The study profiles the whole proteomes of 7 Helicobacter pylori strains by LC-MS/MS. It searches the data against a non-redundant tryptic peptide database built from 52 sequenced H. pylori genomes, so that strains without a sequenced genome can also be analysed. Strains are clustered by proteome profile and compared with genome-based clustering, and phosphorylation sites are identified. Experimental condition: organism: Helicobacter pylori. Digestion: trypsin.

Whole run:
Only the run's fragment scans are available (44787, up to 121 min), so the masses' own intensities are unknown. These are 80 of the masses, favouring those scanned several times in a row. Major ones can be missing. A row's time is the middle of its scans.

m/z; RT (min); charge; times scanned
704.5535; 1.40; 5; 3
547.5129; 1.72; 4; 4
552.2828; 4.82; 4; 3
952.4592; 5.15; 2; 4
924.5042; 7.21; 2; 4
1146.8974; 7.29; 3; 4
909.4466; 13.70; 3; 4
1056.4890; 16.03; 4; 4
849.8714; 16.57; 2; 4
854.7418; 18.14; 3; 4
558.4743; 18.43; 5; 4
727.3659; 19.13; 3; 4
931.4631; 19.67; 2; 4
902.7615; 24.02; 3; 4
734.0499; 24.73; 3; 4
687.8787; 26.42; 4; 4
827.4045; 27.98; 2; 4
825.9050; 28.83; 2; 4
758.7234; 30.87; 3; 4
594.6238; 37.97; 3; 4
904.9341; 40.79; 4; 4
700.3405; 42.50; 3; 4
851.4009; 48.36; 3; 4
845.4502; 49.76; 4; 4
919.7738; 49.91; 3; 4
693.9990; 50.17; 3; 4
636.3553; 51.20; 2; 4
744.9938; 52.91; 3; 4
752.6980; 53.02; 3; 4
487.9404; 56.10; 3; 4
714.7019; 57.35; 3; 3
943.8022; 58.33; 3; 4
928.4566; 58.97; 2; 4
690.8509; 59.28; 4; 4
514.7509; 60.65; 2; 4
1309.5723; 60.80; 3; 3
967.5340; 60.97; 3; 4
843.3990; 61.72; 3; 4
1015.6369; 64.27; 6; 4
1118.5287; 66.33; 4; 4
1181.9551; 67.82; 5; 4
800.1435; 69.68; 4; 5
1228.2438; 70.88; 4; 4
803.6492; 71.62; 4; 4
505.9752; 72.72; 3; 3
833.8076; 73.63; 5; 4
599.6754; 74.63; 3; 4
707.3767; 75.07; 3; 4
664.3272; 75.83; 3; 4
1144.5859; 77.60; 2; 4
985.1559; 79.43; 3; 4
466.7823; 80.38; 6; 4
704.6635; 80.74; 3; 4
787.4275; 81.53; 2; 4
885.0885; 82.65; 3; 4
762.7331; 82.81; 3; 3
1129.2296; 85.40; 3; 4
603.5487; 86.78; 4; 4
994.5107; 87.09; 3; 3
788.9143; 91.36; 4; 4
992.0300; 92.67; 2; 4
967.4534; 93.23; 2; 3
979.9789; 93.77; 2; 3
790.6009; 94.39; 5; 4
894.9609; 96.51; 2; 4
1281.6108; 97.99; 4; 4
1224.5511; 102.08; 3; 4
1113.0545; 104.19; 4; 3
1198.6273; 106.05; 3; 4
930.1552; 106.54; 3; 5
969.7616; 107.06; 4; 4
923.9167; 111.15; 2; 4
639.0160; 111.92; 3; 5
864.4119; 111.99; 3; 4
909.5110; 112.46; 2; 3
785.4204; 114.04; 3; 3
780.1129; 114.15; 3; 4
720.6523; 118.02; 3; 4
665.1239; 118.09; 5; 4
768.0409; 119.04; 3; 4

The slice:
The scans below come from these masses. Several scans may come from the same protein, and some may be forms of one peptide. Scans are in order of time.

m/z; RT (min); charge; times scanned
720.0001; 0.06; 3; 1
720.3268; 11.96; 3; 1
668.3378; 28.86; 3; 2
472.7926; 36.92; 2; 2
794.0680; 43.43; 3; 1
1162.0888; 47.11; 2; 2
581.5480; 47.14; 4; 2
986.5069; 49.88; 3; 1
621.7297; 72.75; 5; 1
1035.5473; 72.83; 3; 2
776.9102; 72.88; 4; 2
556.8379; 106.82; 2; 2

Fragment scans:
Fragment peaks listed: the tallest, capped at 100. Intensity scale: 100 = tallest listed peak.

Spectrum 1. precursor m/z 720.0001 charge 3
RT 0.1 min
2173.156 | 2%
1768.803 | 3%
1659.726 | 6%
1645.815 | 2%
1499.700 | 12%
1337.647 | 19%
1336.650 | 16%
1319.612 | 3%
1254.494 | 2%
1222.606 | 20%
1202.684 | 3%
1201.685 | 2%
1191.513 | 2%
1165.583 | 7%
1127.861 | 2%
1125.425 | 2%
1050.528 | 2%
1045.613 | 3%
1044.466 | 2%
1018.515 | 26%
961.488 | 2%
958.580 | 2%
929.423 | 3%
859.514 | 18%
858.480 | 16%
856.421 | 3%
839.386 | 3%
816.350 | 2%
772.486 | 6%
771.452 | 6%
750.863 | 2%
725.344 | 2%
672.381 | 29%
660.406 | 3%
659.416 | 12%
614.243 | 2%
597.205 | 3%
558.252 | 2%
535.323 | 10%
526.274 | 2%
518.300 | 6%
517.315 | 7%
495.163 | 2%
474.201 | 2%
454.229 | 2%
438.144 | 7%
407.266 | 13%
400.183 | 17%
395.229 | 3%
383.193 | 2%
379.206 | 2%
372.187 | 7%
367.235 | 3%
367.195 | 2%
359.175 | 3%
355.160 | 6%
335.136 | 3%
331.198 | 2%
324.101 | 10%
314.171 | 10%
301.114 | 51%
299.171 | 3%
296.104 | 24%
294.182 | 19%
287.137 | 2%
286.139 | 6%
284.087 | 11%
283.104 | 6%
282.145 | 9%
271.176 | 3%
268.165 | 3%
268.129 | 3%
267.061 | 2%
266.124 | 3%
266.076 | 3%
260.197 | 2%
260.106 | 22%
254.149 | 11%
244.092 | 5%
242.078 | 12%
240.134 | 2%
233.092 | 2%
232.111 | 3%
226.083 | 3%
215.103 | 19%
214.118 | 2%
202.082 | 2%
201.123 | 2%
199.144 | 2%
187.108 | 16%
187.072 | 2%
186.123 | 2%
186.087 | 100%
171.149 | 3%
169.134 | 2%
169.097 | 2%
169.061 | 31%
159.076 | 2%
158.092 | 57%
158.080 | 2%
Fragment matches: {"158.092": "a2", "159.076": "AD-CO internal", "169.061": "b2-NH3", "169.097": "SV-H2O internal", "171.149": "VV-CO internal", "186.087": "b2", "187.072": "AD internal", "187.108": "SV internal", "199.144": "VV internal", "215.103": "DV internal", "232.111": "VC(cam)-CO internal", "260.106": "VC(cam) internal", "266.124": "HQ internal", "268.165": "y4^2", "283.104": "b3-H2O", "284.087": "b3-NH3", "286.139": "ADV internal", "294.182": "y2", "296.104": "C(cam)Y-CO internal", "301.114": "b3", "314.171": "DVV internal", "324.101": "C(cam)Y internal", "335.136": "YNG internal", "359.175": "VVC(cam) internal", "372.187": "a4", "379.206": "HQL internal", "400.183": "b4", "407.266": "y3", "438.144": "C(cam)YN internal", "474.201": "DVVC(cam) internal", "495.163": "C(cam)YNG internal", "517.315": "y4-H2O", "518.300": "y4-NH3", "526.274": "HQLF internal", "535.323": "y4", "672.381": "y5", "771.452": "y6", "858.480": "y7", "1018.515": "y8", "1165.583": "y9", "1222.606": "y10", "1319.612": "y11-NH3", "1336.650": "y11", "1337.647": "y11 iso1", "1499.700": "y12", "1659.726": "y13"}
Leading candidate: NADVVC(cam)YNGFC(cam)SVHQLFK (firm)
Source protein: Quinolinate synthase (nadA, Q9ZJN1)

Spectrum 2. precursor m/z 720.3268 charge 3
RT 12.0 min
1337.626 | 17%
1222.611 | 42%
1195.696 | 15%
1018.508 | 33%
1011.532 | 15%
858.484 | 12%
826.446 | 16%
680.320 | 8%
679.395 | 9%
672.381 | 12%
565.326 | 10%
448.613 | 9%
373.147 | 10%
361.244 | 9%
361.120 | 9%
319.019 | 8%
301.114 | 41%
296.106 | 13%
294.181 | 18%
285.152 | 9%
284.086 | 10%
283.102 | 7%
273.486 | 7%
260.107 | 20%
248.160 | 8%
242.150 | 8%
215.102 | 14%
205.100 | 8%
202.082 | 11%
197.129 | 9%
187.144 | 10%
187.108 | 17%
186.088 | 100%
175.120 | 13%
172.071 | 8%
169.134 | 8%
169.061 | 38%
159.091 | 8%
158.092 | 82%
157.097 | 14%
Compared with scan 1, this peptide measures about 0.98 Da heavier. Shared peaks include scan 1's b2, b3, y2, y5, y7, y8 and y10. Moved by the same mass: scan 1's y11 to 1337.626.
Fragment matches: {"158.092": "a2", "169.061": "b2-NH3", "186.088": "b2", "187.108": "SV internal", "205.100": "GF internal", "215.102": "DV internal", "242.150": "QL internal", "260.107": "VC(cam) internal", "283.102": "b3-H2O", "284.086": "b3-NH3", "294.181": "y2", "301.114": "b3", "672.381": "y5", "858.484": "y7", "1018.508": "y8", "1222.611": "y10", "1337.626": "y11"}
Leading candidate: NADVVC(cam)YN(deam)GFC(cam)SVHQLFK (good)
Source protein: Quinolinate synthase (nadA, Q9ZJN1)

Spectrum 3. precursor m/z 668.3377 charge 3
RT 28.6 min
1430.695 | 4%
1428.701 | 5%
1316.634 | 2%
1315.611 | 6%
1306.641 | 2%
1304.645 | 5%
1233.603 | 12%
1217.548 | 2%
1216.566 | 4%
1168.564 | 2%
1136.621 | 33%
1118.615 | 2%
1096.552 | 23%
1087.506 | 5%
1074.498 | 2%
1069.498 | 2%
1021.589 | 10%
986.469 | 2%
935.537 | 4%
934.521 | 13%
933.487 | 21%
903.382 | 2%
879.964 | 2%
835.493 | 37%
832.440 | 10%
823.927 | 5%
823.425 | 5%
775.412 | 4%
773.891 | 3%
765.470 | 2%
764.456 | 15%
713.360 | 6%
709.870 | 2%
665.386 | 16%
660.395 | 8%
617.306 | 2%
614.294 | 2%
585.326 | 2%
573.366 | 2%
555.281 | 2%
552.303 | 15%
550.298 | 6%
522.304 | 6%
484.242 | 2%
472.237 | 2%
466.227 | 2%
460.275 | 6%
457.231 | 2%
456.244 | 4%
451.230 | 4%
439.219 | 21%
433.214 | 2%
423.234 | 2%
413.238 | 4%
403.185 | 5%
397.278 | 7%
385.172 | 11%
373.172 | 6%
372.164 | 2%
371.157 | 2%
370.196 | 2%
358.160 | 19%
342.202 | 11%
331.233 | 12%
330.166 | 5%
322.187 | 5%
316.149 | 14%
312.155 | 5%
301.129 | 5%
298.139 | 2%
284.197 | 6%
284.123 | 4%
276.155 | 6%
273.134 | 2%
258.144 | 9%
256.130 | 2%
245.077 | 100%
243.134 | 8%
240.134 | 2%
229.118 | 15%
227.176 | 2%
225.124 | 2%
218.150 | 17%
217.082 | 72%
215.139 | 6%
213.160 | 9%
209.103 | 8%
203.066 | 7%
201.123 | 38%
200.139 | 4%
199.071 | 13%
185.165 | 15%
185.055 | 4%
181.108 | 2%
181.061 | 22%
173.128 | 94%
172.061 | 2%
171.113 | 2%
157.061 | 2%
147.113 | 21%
Fragment matches: {"147.113": "y1", "181.108": "AH-CO internal", "185.055": "DS-H2O internal", "185.165": "IV-CO internal", "200.139": "y2-H2O", "201.123": "y2-NH3", "203.066": "DS internal", "209.103": "AH internal", "213.160": "IV internal", "215.139": "EI-CO internal", "217.082": "a2", "218.150": "y2", "225.124": "EI-H2O internal", "229.118": "VE internal", "243.134": "EI internal", "245.077": "b2", "273.134": "HY-CO internal", "301.129": "HY internal", "322.187": "y6-NH3^2", "330.166": "a3", "331.233": "y3", "342.202": "EIV internal", "358.160": "b3", "372.164": "AHY internal", "373.172": "GDSL internal", "413.238": "VELA internal", "439.219": "b4-H2O", "451.230": "ELAH internal", "457.231": "b4", "460.275": "y4", "573.366": "y5", "617.306": "y11^2", "660.395": "y6", "773.891": "y14^2", "775.412": "y7", "823.425": "y15^2", "823.927": "y15^2 iso1", "832.440": "y8", "879.964": "y16^2", "933.487": "y9", "1096.552": "y10", "1216.566": "y11-NH3", "1233.603": "y11", "1304.645": "y12"}
Leading candidate: DEIVELAHYTGDSLELAK (firm)
Source protein: Quinolinate synthase (nadA, Q9ZJN1)
Probably co-isolated: SLDSVAVLLYEK/2 at m/z 668.87, with y2 276.155, b3 316.149, b4 403.185, y4 552.303, y5 665.386, y6 764.456, y7 835.493, y9 1021.589, y10 1136.621

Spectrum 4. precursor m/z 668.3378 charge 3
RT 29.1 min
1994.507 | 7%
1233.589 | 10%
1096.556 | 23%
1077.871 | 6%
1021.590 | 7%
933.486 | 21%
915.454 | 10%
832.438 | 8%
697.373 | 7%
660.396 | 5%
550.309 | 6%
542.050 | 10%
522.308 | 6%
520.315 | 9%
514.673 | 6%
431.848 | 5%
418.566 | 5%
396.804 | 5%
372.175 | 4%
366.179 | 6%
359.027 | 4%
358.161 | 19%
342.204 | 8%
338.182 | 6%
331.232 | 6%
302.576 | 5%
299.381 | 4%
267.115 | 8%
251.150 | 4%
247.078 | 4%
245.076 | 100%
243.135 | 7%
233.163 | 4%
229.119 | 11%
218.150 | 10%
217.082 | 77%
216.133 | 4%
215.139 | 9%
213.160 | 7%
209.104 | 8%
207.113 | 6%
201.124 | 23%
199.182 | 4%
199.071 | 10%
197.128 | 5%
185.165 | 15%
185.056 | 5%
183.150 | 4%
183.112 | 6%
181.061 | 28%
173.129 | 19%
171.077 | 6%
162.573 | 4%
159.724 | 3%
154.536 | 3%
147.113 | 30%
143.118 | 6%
The same precursor as scan 3. Shared peaks include that scan's y1, y2, y3, y6, y8, y9, y10 and y11.
Fragment matches: {"147.113": "y1", "185.165": "IV-CO internal", "201.124": "y2-NH3", "209.104": "AH internal", "213.160": "IV internal", "215.139": "EI-CO internal", "217.082": "a2", "218.150": "y2", "229.119": "VE internal", "243.135": "EI internal", "245.076": "b2", "331.232": "y3", "342.204": "EIV internal", "358.161": "b3", "660.396": "y6", "832.438": "y8", "933.486": "y9", "1096.556": "y10", "1233.589": "y11"}
Leading candidate: DEIVELAHYTGDSLELAK (firm)
Source protein: Quinolinate synthase (nadA, Q9ZJN1)

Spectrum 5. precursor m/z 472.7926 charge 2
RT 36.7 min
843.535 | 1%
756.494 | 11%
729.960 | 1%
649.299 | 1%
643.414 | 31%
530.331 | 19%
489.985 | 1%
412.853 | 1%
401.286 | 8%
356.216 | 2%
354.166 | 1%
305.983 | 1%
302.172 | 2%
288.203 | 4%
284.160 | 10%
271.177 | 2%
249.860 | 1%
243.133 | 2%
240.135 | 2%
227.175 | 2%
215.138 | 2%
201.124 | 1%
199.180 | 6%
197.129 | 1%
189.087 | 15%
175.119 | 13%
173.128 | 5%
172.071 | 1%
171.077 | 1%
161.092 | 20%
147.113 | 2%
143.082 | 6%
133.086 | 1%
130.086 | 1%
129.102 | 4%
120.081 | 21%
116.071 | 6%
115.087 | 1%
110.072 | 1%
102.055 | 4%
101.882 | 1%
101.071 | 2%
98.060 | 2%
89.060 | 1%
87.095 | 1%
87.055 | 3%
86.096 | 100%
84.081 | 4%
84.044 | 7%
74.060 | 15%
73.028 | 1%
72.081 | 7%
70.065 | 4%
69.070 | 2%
Fragment matches: {"74.060": "a1", "84.044": "immonium E-H2O", "86.096": "immonium L/I", "102.055": "immonium E", "161.092": "a2", "171.077": "b2-H2O", "173.128": "SI-CO internal", "175.119": "y1", "189.087": "b2", "199.180": "IL-CO internal", "201.124": "SI internal", "215.138": "LE-CO internal", "227.175": "IL internal", "243.133": "LE internal", "271.177": "y2-NH3", "284.160": "b3-H2O", "288.203": "y2", "302.172": "b3", "356.216": "ILE internal", "401.286": "y3", "530.331": "y4", "643.414": "y5", "756.494": "y6", "843.535": "y7"}
Leading candidate: TSILELLR (firm)
Source protein: a variant or close relative of Quinolinate synthase (nadA, Q9ZJN1)

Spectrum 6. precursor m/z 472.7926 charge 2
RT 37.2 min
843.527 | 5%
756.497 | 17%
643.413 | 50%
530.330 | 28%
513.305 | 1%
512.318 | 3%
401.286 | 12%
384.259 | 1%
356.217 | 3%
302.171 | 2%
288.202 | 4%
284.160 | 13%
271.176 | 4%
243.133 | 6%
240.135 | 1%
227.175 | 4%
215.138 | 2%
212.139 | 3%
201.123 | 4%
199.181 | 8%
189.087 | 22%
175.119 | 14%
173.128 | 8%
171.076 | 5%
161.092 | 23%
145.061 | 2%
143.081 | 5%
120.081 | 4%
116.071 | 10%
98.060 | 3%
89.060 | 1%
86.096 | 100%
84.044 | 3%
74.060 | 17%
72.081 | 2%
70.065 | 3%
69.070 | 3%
The same precursor as scan 5. Recurring here: that scan's b3, y1, y2, y3, y4, y5, y6 and y7.
Fragment matches: {"74.060": "a1", "84.044": "immonium E-H2O", "86.096": "immonium L/I", "161.092": "a2", "171.076": "b2-H2O", "173.128": "SI-CO internal", "175.119": "y1", "189.087": "b2", "199.181": "IL-CO internal", "201.123": "SI internal", "215.138": "LE-CO internal", "227.175": "IL internal", "243.133": "LE internal", "271.176": "y2-NH3", "284.160": "b3-H2O", "288.202": "y2", "302.171": "b3", "356.217": "ILE internal", "384.259": "y3-NH3", "401.286": "y3", "512.318": "y4-H2O", "513.305": "y4-NH3", "530.330": "y4", "643.413": "y5", "756.497": "y6", "843.527": "y7"}
Leading candidate: TSILELLR (firm)
Source protein: a variant or close relative of Quinolinate synthase (nadA, Q9ZJN1)

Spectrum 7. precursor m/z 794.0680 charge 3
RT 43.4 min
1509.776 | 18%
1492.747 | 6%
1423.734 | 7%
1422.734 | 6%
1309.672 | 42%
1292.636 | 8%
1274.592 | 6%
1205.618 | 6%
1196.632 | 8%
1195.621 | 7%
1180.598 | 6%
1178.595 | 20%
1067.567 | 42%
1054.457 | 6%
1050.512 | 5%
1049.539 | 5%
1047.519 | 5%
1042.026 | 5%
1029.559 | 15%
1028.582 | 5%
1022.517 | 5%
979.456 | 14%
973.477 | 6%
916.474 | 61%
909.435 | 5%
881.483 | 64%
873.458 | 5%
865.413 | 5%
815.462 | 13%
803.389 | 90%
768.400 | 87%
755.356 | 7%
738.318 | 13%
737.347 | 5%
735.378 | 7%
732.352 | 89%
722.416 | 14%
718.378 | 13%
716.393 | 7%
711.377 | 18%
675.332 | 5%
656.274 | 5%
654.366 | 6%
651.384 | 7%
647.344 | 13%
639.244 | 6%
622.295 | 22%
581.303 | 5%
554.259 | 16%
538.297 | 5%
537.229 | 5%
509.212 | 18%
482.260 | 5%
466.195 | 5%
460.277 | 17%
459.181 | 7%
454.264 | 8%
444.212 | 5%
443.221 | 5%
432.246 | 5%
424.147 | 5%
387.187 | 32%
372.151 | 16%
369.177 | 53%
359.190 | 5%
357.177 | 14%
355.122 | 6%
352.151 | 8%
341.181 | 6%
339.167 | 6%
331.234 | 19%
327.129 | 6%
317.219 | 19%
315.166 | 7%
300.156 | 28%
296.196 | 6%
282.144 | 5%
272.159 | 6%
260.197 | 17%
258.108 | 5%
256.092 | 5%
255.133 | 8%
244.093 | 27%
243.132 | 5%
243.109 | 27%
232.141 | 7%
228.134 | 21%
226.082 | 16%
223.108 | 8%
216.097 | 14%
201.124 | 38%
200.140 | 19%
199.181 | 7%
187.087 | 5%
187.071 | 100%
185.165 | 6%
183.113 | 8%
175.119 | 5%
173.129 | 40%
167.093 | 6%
Fragment matches: {"187.071": "b2", "228.134": "LGG internal", "260.197": "y2", "272.159": "a3", "282.144": "b3-H2O", "300.156": "b3", "315.166": "SIN internal", "331.234": "y3", "339.167": "INE-H2O internal", "357.177": "INE internal", "359.190": "a4", "369.177": "b4-H2O", "372.151": "NEQ internal", "387.187": "b4", "443.221": "QSLN internal", "444.212": "SINE internal", "459.181": "NEQS internal", "460.277": "y4", "482.260": "b5-H2O", "711.377": "y6", "768.400": "y7", "881.483": "y8", "1067.567": "y9", "1178.595": "y10-NH3", "1195.621": "y10", "1196.632": "y10 iso1", "1292.636": "y11-NH3", "1309.672": "y11", "1492.747": "y13-NH3", "1509.776": "y13"}
Leading candidate: GELSINEQSLNQWLGGH(cam)EAIK (fair)
Source protein: Small ribosomal subunit protein uS9 (rpsI, P66637), if the peptide is right

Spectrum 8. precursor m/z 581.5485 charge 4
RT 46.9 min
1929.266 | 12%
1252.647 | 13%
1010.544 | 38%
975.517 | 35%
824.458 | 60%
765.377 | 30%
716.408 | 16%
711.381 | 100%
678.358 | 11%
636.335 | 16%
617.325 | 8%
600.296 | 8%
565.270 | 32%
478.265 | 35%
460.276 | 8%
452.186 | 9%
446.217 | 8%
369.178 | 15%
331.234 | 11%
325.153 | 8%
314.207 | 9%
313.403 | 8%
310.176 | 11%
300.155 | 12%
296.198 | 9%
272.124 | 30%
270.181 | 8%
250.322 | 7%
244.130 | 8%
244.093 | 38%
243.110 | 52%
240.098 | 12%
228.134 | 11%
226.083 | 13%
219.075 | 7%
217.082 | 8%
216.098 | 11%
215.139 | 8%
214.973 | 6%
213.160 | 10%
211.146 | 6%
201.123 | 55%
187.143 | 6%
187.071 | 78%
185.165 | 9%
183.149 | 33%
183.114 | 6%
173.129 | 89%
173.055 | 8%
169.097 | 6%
Fragment matches: {"187.071": "b2", "228.134": "LGG internal", "300.155": "b3", "314.207": "y3-NH3", "331.234": "y3", "369.178": "b4-H2O", "460.276": "y4", "711.381": "y7", "824.458": "y8", "1010.544": "y9", "1252.647": "y11"}
Leading candidate: GELSINEQSLNQWLGGHEAIK (good)
Source protein: Small ribosomal subunit protein uS9 (rpsI, P66637)
Probably co-isolated: DGVLTVIAPLEGTPAYK/3 at m/z 581.99, with b2 173.055, b3 272.124, y2 310.176, y4 478.265, y6 636.335, y7 765.377, y9 975.517

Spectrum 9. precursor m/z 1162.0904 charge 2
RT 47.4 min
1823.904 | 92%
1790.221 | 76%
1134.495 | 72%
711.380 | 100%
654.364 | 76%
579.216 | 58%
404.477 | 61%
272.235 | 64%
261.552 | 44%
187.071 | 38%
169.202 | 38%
Fragment matches: {"187.071": "b2", "654.364": "y6", "711.380": "y7", "1823.904": "y16"}
Leading candidate: GELSINEQSLNQWLGGHEAIK (tentative)
Source protein: Small ribosomal subunit protein uS9 (rpsI, P66637), if the peptide is right

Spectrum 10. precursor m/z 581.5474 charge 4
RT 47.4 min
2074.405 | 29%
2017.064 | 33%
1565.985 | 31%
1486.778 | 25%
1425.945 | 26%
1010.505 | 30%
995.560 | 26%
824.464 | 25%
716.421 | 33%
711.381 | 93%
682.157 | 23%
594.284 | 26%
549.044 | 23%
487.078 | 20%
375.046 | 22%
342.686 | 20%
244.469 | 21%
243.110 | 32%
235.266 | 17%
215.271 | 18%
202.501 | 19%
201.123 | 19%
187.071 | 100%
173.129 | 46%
Same precursor as scan 8. Recurring here: that scan's b2, y7 and y8.
Fragment matches: {"187.071": "b2", "711.381": "y7", "824.464": "y8", "1010.505": "y9"}
Leading candidate: GELSINEQSLNQWLGGHEAIK (tentative)
Source protein: Small ribosomal subunit protein uS9 (rpsI, P66637), if the peptide is right

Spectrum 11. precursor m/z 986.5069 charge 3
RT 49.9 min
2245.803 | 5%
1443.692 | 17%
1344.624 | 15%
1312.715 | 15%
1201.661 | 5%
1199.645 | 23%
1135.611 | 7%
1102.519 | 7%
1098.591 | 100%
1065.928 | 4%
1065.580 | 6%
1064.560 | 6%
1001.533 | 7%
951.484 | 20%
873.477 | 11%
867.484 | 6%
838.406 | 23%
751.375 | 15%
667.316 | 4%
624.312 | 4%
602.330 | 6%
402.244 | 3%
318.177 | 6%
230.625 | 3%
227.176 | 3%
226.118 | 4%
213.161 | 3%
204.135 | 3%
Fragment matches: nothing assigned
Leading candidate: not identified

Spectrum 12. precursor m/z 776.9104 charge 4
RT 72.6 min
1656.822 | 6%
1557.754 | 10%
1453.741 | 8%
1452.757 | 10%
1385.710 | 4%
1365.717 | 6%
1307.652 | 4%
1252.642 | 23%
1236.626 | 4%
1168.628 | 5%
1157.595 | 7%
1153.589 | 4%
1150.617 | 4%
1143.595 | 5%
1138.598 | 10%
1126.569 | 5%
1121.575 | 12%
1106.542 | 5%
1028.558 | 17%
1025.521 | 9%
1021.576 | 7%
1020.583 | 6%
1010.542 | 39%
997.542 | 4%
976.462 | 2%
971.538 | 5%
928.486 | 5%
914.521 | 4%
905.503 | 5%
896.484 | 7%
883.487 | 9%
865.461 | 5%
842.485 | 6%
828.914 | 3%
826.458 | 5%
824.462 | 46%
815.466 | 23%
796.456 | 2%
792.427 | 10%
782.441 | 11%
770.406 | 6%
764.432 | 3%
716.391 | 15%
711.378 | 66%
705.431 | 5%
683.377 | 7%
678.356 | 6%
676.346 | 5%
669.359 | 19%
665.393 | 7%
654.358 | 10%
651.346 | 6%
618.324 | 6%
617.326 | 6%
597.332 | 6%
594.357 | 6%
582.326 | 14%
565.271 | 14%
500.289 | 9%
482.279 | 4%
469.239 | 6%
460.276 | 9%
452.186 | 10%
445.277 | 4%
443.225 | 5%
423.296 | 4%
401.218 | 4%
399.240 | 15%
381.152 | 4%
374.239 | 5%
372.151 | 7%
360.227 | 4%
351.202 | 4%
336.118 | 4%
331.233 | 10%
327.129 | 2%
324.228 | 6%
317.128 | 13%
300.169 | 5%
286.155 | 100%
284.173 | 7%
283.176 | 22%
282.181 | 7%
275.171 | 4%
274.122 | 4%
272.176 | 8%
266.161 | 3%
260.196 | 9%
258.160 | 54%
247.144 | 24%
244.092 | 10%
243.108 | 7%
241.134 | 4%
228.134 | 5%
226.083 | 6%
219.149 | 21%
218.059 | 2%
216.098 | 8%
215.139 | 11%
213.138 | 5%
Compared with scan 8, this peptide measures about 781.45 Da heavier. Shared peaks include that scan's y3, y4, y7, y8, y9 and y11.
Fragment matches: {"215.139": "LT internal", "216.098": "QS internal", "226.083": "NE-H2O internal", "228.134": "IN internal", "243.108": "NQ internal", "244.092": "NE internal", "258.160": "a2", "260.196": "y2", "272.176": "WL-CO internal", "283.176": "PGK internal", "286.155": "b2", "300.169": "WL internal", "331.233": "y3", "372.151": "NEQ internal", "381.152": "GGHE internal", "399.240": "b3", "401.218": "WLT internal", "443.225": "QSLN internal", "460.276": "y4", "469.239": "PGKGE internal", "482.279": "b4-H2O", "500.289": "b4", "582.326": "PGKGEL internal", "597.332": "b5", "654.358": "b6", "711.378": "y7", "824.462": "y8", "1010.542": "y9", "1121.575": "y10-NH3", "1138.598": "y10", "1150.617": "b11-H2O", "1168.628": "b11", "1252.642": "y11", "1365.717": "y12", "1452.757": "y13", "1453.741": "y13 iso1"}
Leading candidate: VWLTPGKGELSINEQSLNQWLGGHEAIK (firm)
Source protein: Small ribosomal subunit protein uS9 (rpsI, P66637)

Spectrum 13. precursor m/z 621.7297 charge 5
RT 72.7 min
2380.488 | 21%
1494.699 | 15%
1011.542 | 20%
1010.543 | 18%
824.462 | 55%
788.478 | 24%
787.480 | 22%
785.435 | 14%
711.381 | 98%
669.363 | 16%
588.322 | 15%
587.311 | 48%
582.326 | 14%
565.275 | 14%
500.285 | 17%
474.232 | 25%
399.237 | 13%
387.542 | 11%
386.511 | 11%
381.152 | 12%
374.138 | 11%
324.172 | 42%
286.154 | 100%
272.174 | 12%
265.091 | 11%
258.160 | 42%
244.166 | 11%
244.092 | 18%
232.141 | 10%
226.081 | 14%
The same neutral mass as scan 12, in a different charge state and at about the same time. Recurring here: that scan's b2, b3, b4, y7, y8 and y9.
Fragment matches: {"226.081": "NE-H2O internal", "244.092": "NE internal", "258.160": "a2", "286.154": "b2", "381.152": "GGHE internal", "399.237": "b3", "500.285": "b4", "582.326": "PGKGEL internal", "711.381": "y7", "824.462": "y8", "1010.543": "y9", "1011.542": "y9 iso1"}
Leading candidate: VWLTPGKGELSINEQSLNQWLGGHEAIK (tentative)
Source protein: Small ribosomal subunit protein uS9 (rpsI, P66637), if the peptide is right

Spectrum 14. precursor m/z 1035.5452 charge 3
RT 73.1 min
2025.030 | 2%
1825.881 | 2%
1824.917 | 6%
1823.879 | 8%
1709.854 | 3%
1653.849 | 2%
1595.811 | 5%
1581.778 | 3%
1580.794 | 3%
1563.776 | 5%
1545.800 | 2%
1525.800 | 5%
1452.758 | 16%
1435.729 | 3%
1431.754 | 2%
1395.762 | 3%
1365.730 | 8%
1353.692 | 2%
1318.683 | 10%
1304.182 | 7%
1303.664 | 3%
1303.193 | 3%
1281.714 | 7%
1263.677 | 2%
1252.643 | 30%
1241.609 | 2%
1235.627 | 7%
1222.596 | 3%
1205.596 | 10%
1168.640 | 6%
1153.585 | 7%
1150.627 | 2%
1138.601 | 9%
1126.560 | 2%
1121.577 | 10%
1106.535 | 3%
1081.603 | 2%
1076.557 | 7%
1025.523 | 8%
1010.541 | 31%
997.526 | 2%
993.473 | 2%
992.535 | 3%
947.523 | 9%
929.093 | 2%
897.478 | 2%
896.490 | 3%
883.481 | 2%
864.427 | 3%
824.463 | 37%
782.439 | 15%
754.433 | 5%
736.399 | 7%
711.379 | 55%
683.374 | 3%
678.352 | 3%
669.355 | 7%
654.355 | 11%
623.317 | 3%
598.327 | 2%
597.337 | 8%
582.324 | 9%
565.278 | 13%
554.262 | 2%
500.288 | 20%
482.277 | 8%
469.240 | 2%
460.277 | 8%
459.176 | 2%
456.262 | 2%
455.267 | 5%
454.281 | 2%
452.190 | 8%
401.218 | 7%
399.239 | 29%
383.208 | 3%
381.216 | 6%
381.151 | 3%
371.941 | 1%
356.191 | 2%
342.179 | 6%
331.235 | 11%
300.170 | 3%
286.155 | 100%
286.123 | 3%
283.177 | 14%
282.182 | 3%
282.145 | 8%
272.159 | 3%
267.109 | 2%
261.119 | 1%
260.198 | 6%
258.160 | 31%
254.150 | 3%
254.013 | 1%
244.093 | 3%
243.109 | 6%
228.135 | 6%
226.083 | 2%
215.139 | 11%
Same neutral mass as scan 12, at another charge and at about the same time. Recurring here: that scan's y4, y7, y8, y9, y10, y11, y12 and y13.
Fragment matches: {"215.139": "LT internal", "226.083": "NE-H2O internal", "228.135": "IN internal", "243.109": "NQ internal", "244.093": "NE internal", "258.160": "a2", "260.198": "y2", "267.109": "HE internal", "283.177": "PGK internal", "286.155": "b2", "300.170": "WL internal", "331.235": "y3", "356.191": "y7^2", "381.151": "GGHE internal", "383.208": "WLT-H2O internal", "399.239": "b3", "401.218": "WLT internal", "459.176": "NEQS internal", "460.277": "y4", "469.240": "PGKGE internal", "482.277": "b4-H2O", "500.288": "b4", "582.324": "PGKGEL internal", "597.337": "b5", "654.355": "b6", "683.374": "y12^2", "711.379": "y7", "824.463": "y8", "992.535": "y9-H2O", "1010.541": "y9", "1081.603": "b10", "1121.577": "y10-NH3", "1138.601": "y10", "1150.627": "b11-H2O", "1153.585": "y21-NH3^2", "1168.640": "b11", "1235.627": "y11-NH3", "1252.643": "y11", "1281.714": "b12", "1353.692": "y25^2", "1365.730": "y12", "1395.762": "b13", "1435.729": "y13-NH3", "1452.758": "y13", "1563.776": "y14-NH3", "1580.794": "y14", "1581.778": "y14 iso1", "1709.854": "y15", "1823.879": "y16"}
Leading candidate: VWLTPGKGELSINEQSLNQWLGGHEAIK (firm)
Source protein: Small ribosomal subunit protein uS9 (rpsI, P66637)

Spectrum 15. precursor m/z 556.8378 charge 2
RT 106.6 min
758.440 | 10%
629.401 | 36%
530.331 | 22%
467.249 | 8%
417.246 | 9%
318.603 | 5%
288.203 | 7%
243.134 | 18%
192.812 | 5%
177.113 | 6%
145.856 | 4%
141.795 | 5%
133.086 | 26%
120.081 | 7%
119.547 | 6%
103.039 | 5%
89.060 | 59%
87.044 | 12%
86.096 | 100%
Fragment matches: {"86.096": "immonium L/I", "243.134": "LE internal", "288.203": "y2", "417.246": "y3", "467.249": "b4-NH3", "530.331": "y4", "629.401": "y5", "758.440": "y6"}
Leading candidate: QLLEVIEIR (firm)
Source protein: NADH-quinone oxidoreductase subunit M (DB721_06670, A0A7Z6SQV9)

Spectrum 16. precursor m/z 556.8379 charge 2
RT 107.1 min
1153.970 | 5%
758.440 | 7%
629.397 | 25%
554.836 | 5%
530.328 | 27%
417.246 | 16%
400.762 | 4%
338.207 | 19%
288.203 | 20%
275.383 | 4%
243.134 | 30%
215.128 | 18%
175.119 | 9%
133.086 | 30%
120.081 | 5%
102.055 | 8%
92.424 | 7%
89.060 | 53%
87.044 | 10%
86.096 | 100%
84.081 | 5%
The same precursor as scan 15. The peaks in common include scan 15's y2, y3, y4, y5 and y6.
Fragment matches: {"86.096": "immonium L/I", "102.055": "immonium E", "175.119": "y1", "243.134": "LE internal", "288.203": "y2", "338.207": "b3-NH3", "417.246": "y3", "530.328": "y4", "629.397": "y5", "758.440": "y6"}
Leading candidate: QLLEVIEIR (firm)
Source protein: NADH-quinone oxidoreductase subunit M (DB721_06670, A0A7Z6SQV9)

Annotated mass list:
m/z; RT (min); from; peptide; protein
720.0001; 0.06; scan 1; NADVVC(cam)YNGFC(cam)SVHQLFK; nadA
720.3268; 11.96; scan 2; NADVVC(cam)YN(deam)GFC(cam)SVHQLFK; nadA
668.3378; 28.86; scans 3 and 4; DEIVELAHYTGDSLELAK; nadA
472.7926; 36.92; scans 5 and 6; TSILELLR; a variant or close relative of nadA
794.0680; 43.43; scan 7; GELSINEQSLNQWLGGH(cam)EAIK (uncertain); rpsI, if the peptide is right
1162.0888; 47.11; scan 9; GELSINEQSLNQWLGGHEAIK (uncertain); rpsI, if the peptide is right
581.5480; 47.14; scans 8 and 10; GELSINEQSLNQWLGGHEAIK; rpsI
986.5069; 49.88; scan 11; no label; -
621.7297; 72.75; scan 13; VWLTPGKGELSINEQSLNQWLGGHEAIK (uncertain); rpsI, if the peptide is right
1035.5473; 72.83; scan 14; VWLTPGKGELSINEQSLNQWLGGHEAIK; rpsI
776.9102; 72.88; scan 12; VWLTPGKGELSINEQSLNQWLGGHEAIK; rpsI
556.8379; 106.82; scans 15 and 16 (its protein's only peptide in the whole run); QLLEVIEIR; NADH-quinone oxidoreductase subunit M (A0A7Z6SQV9) (rests on one peptide)

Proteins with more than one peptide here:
- Scans 1, 2, 3, 4, 5 and 6: 3 peptides of Quinolinate synthase (nadA, Q9ZJN1) or of its close relatives.
- Scans 8, 12 and 14: 2 peptides of Small ribosomal subunit protein uS9 (rpsI, P66637). These scans cover residues 17-44 of its 129 residues. Scans 7, 9, 10 and 13 may belong here too.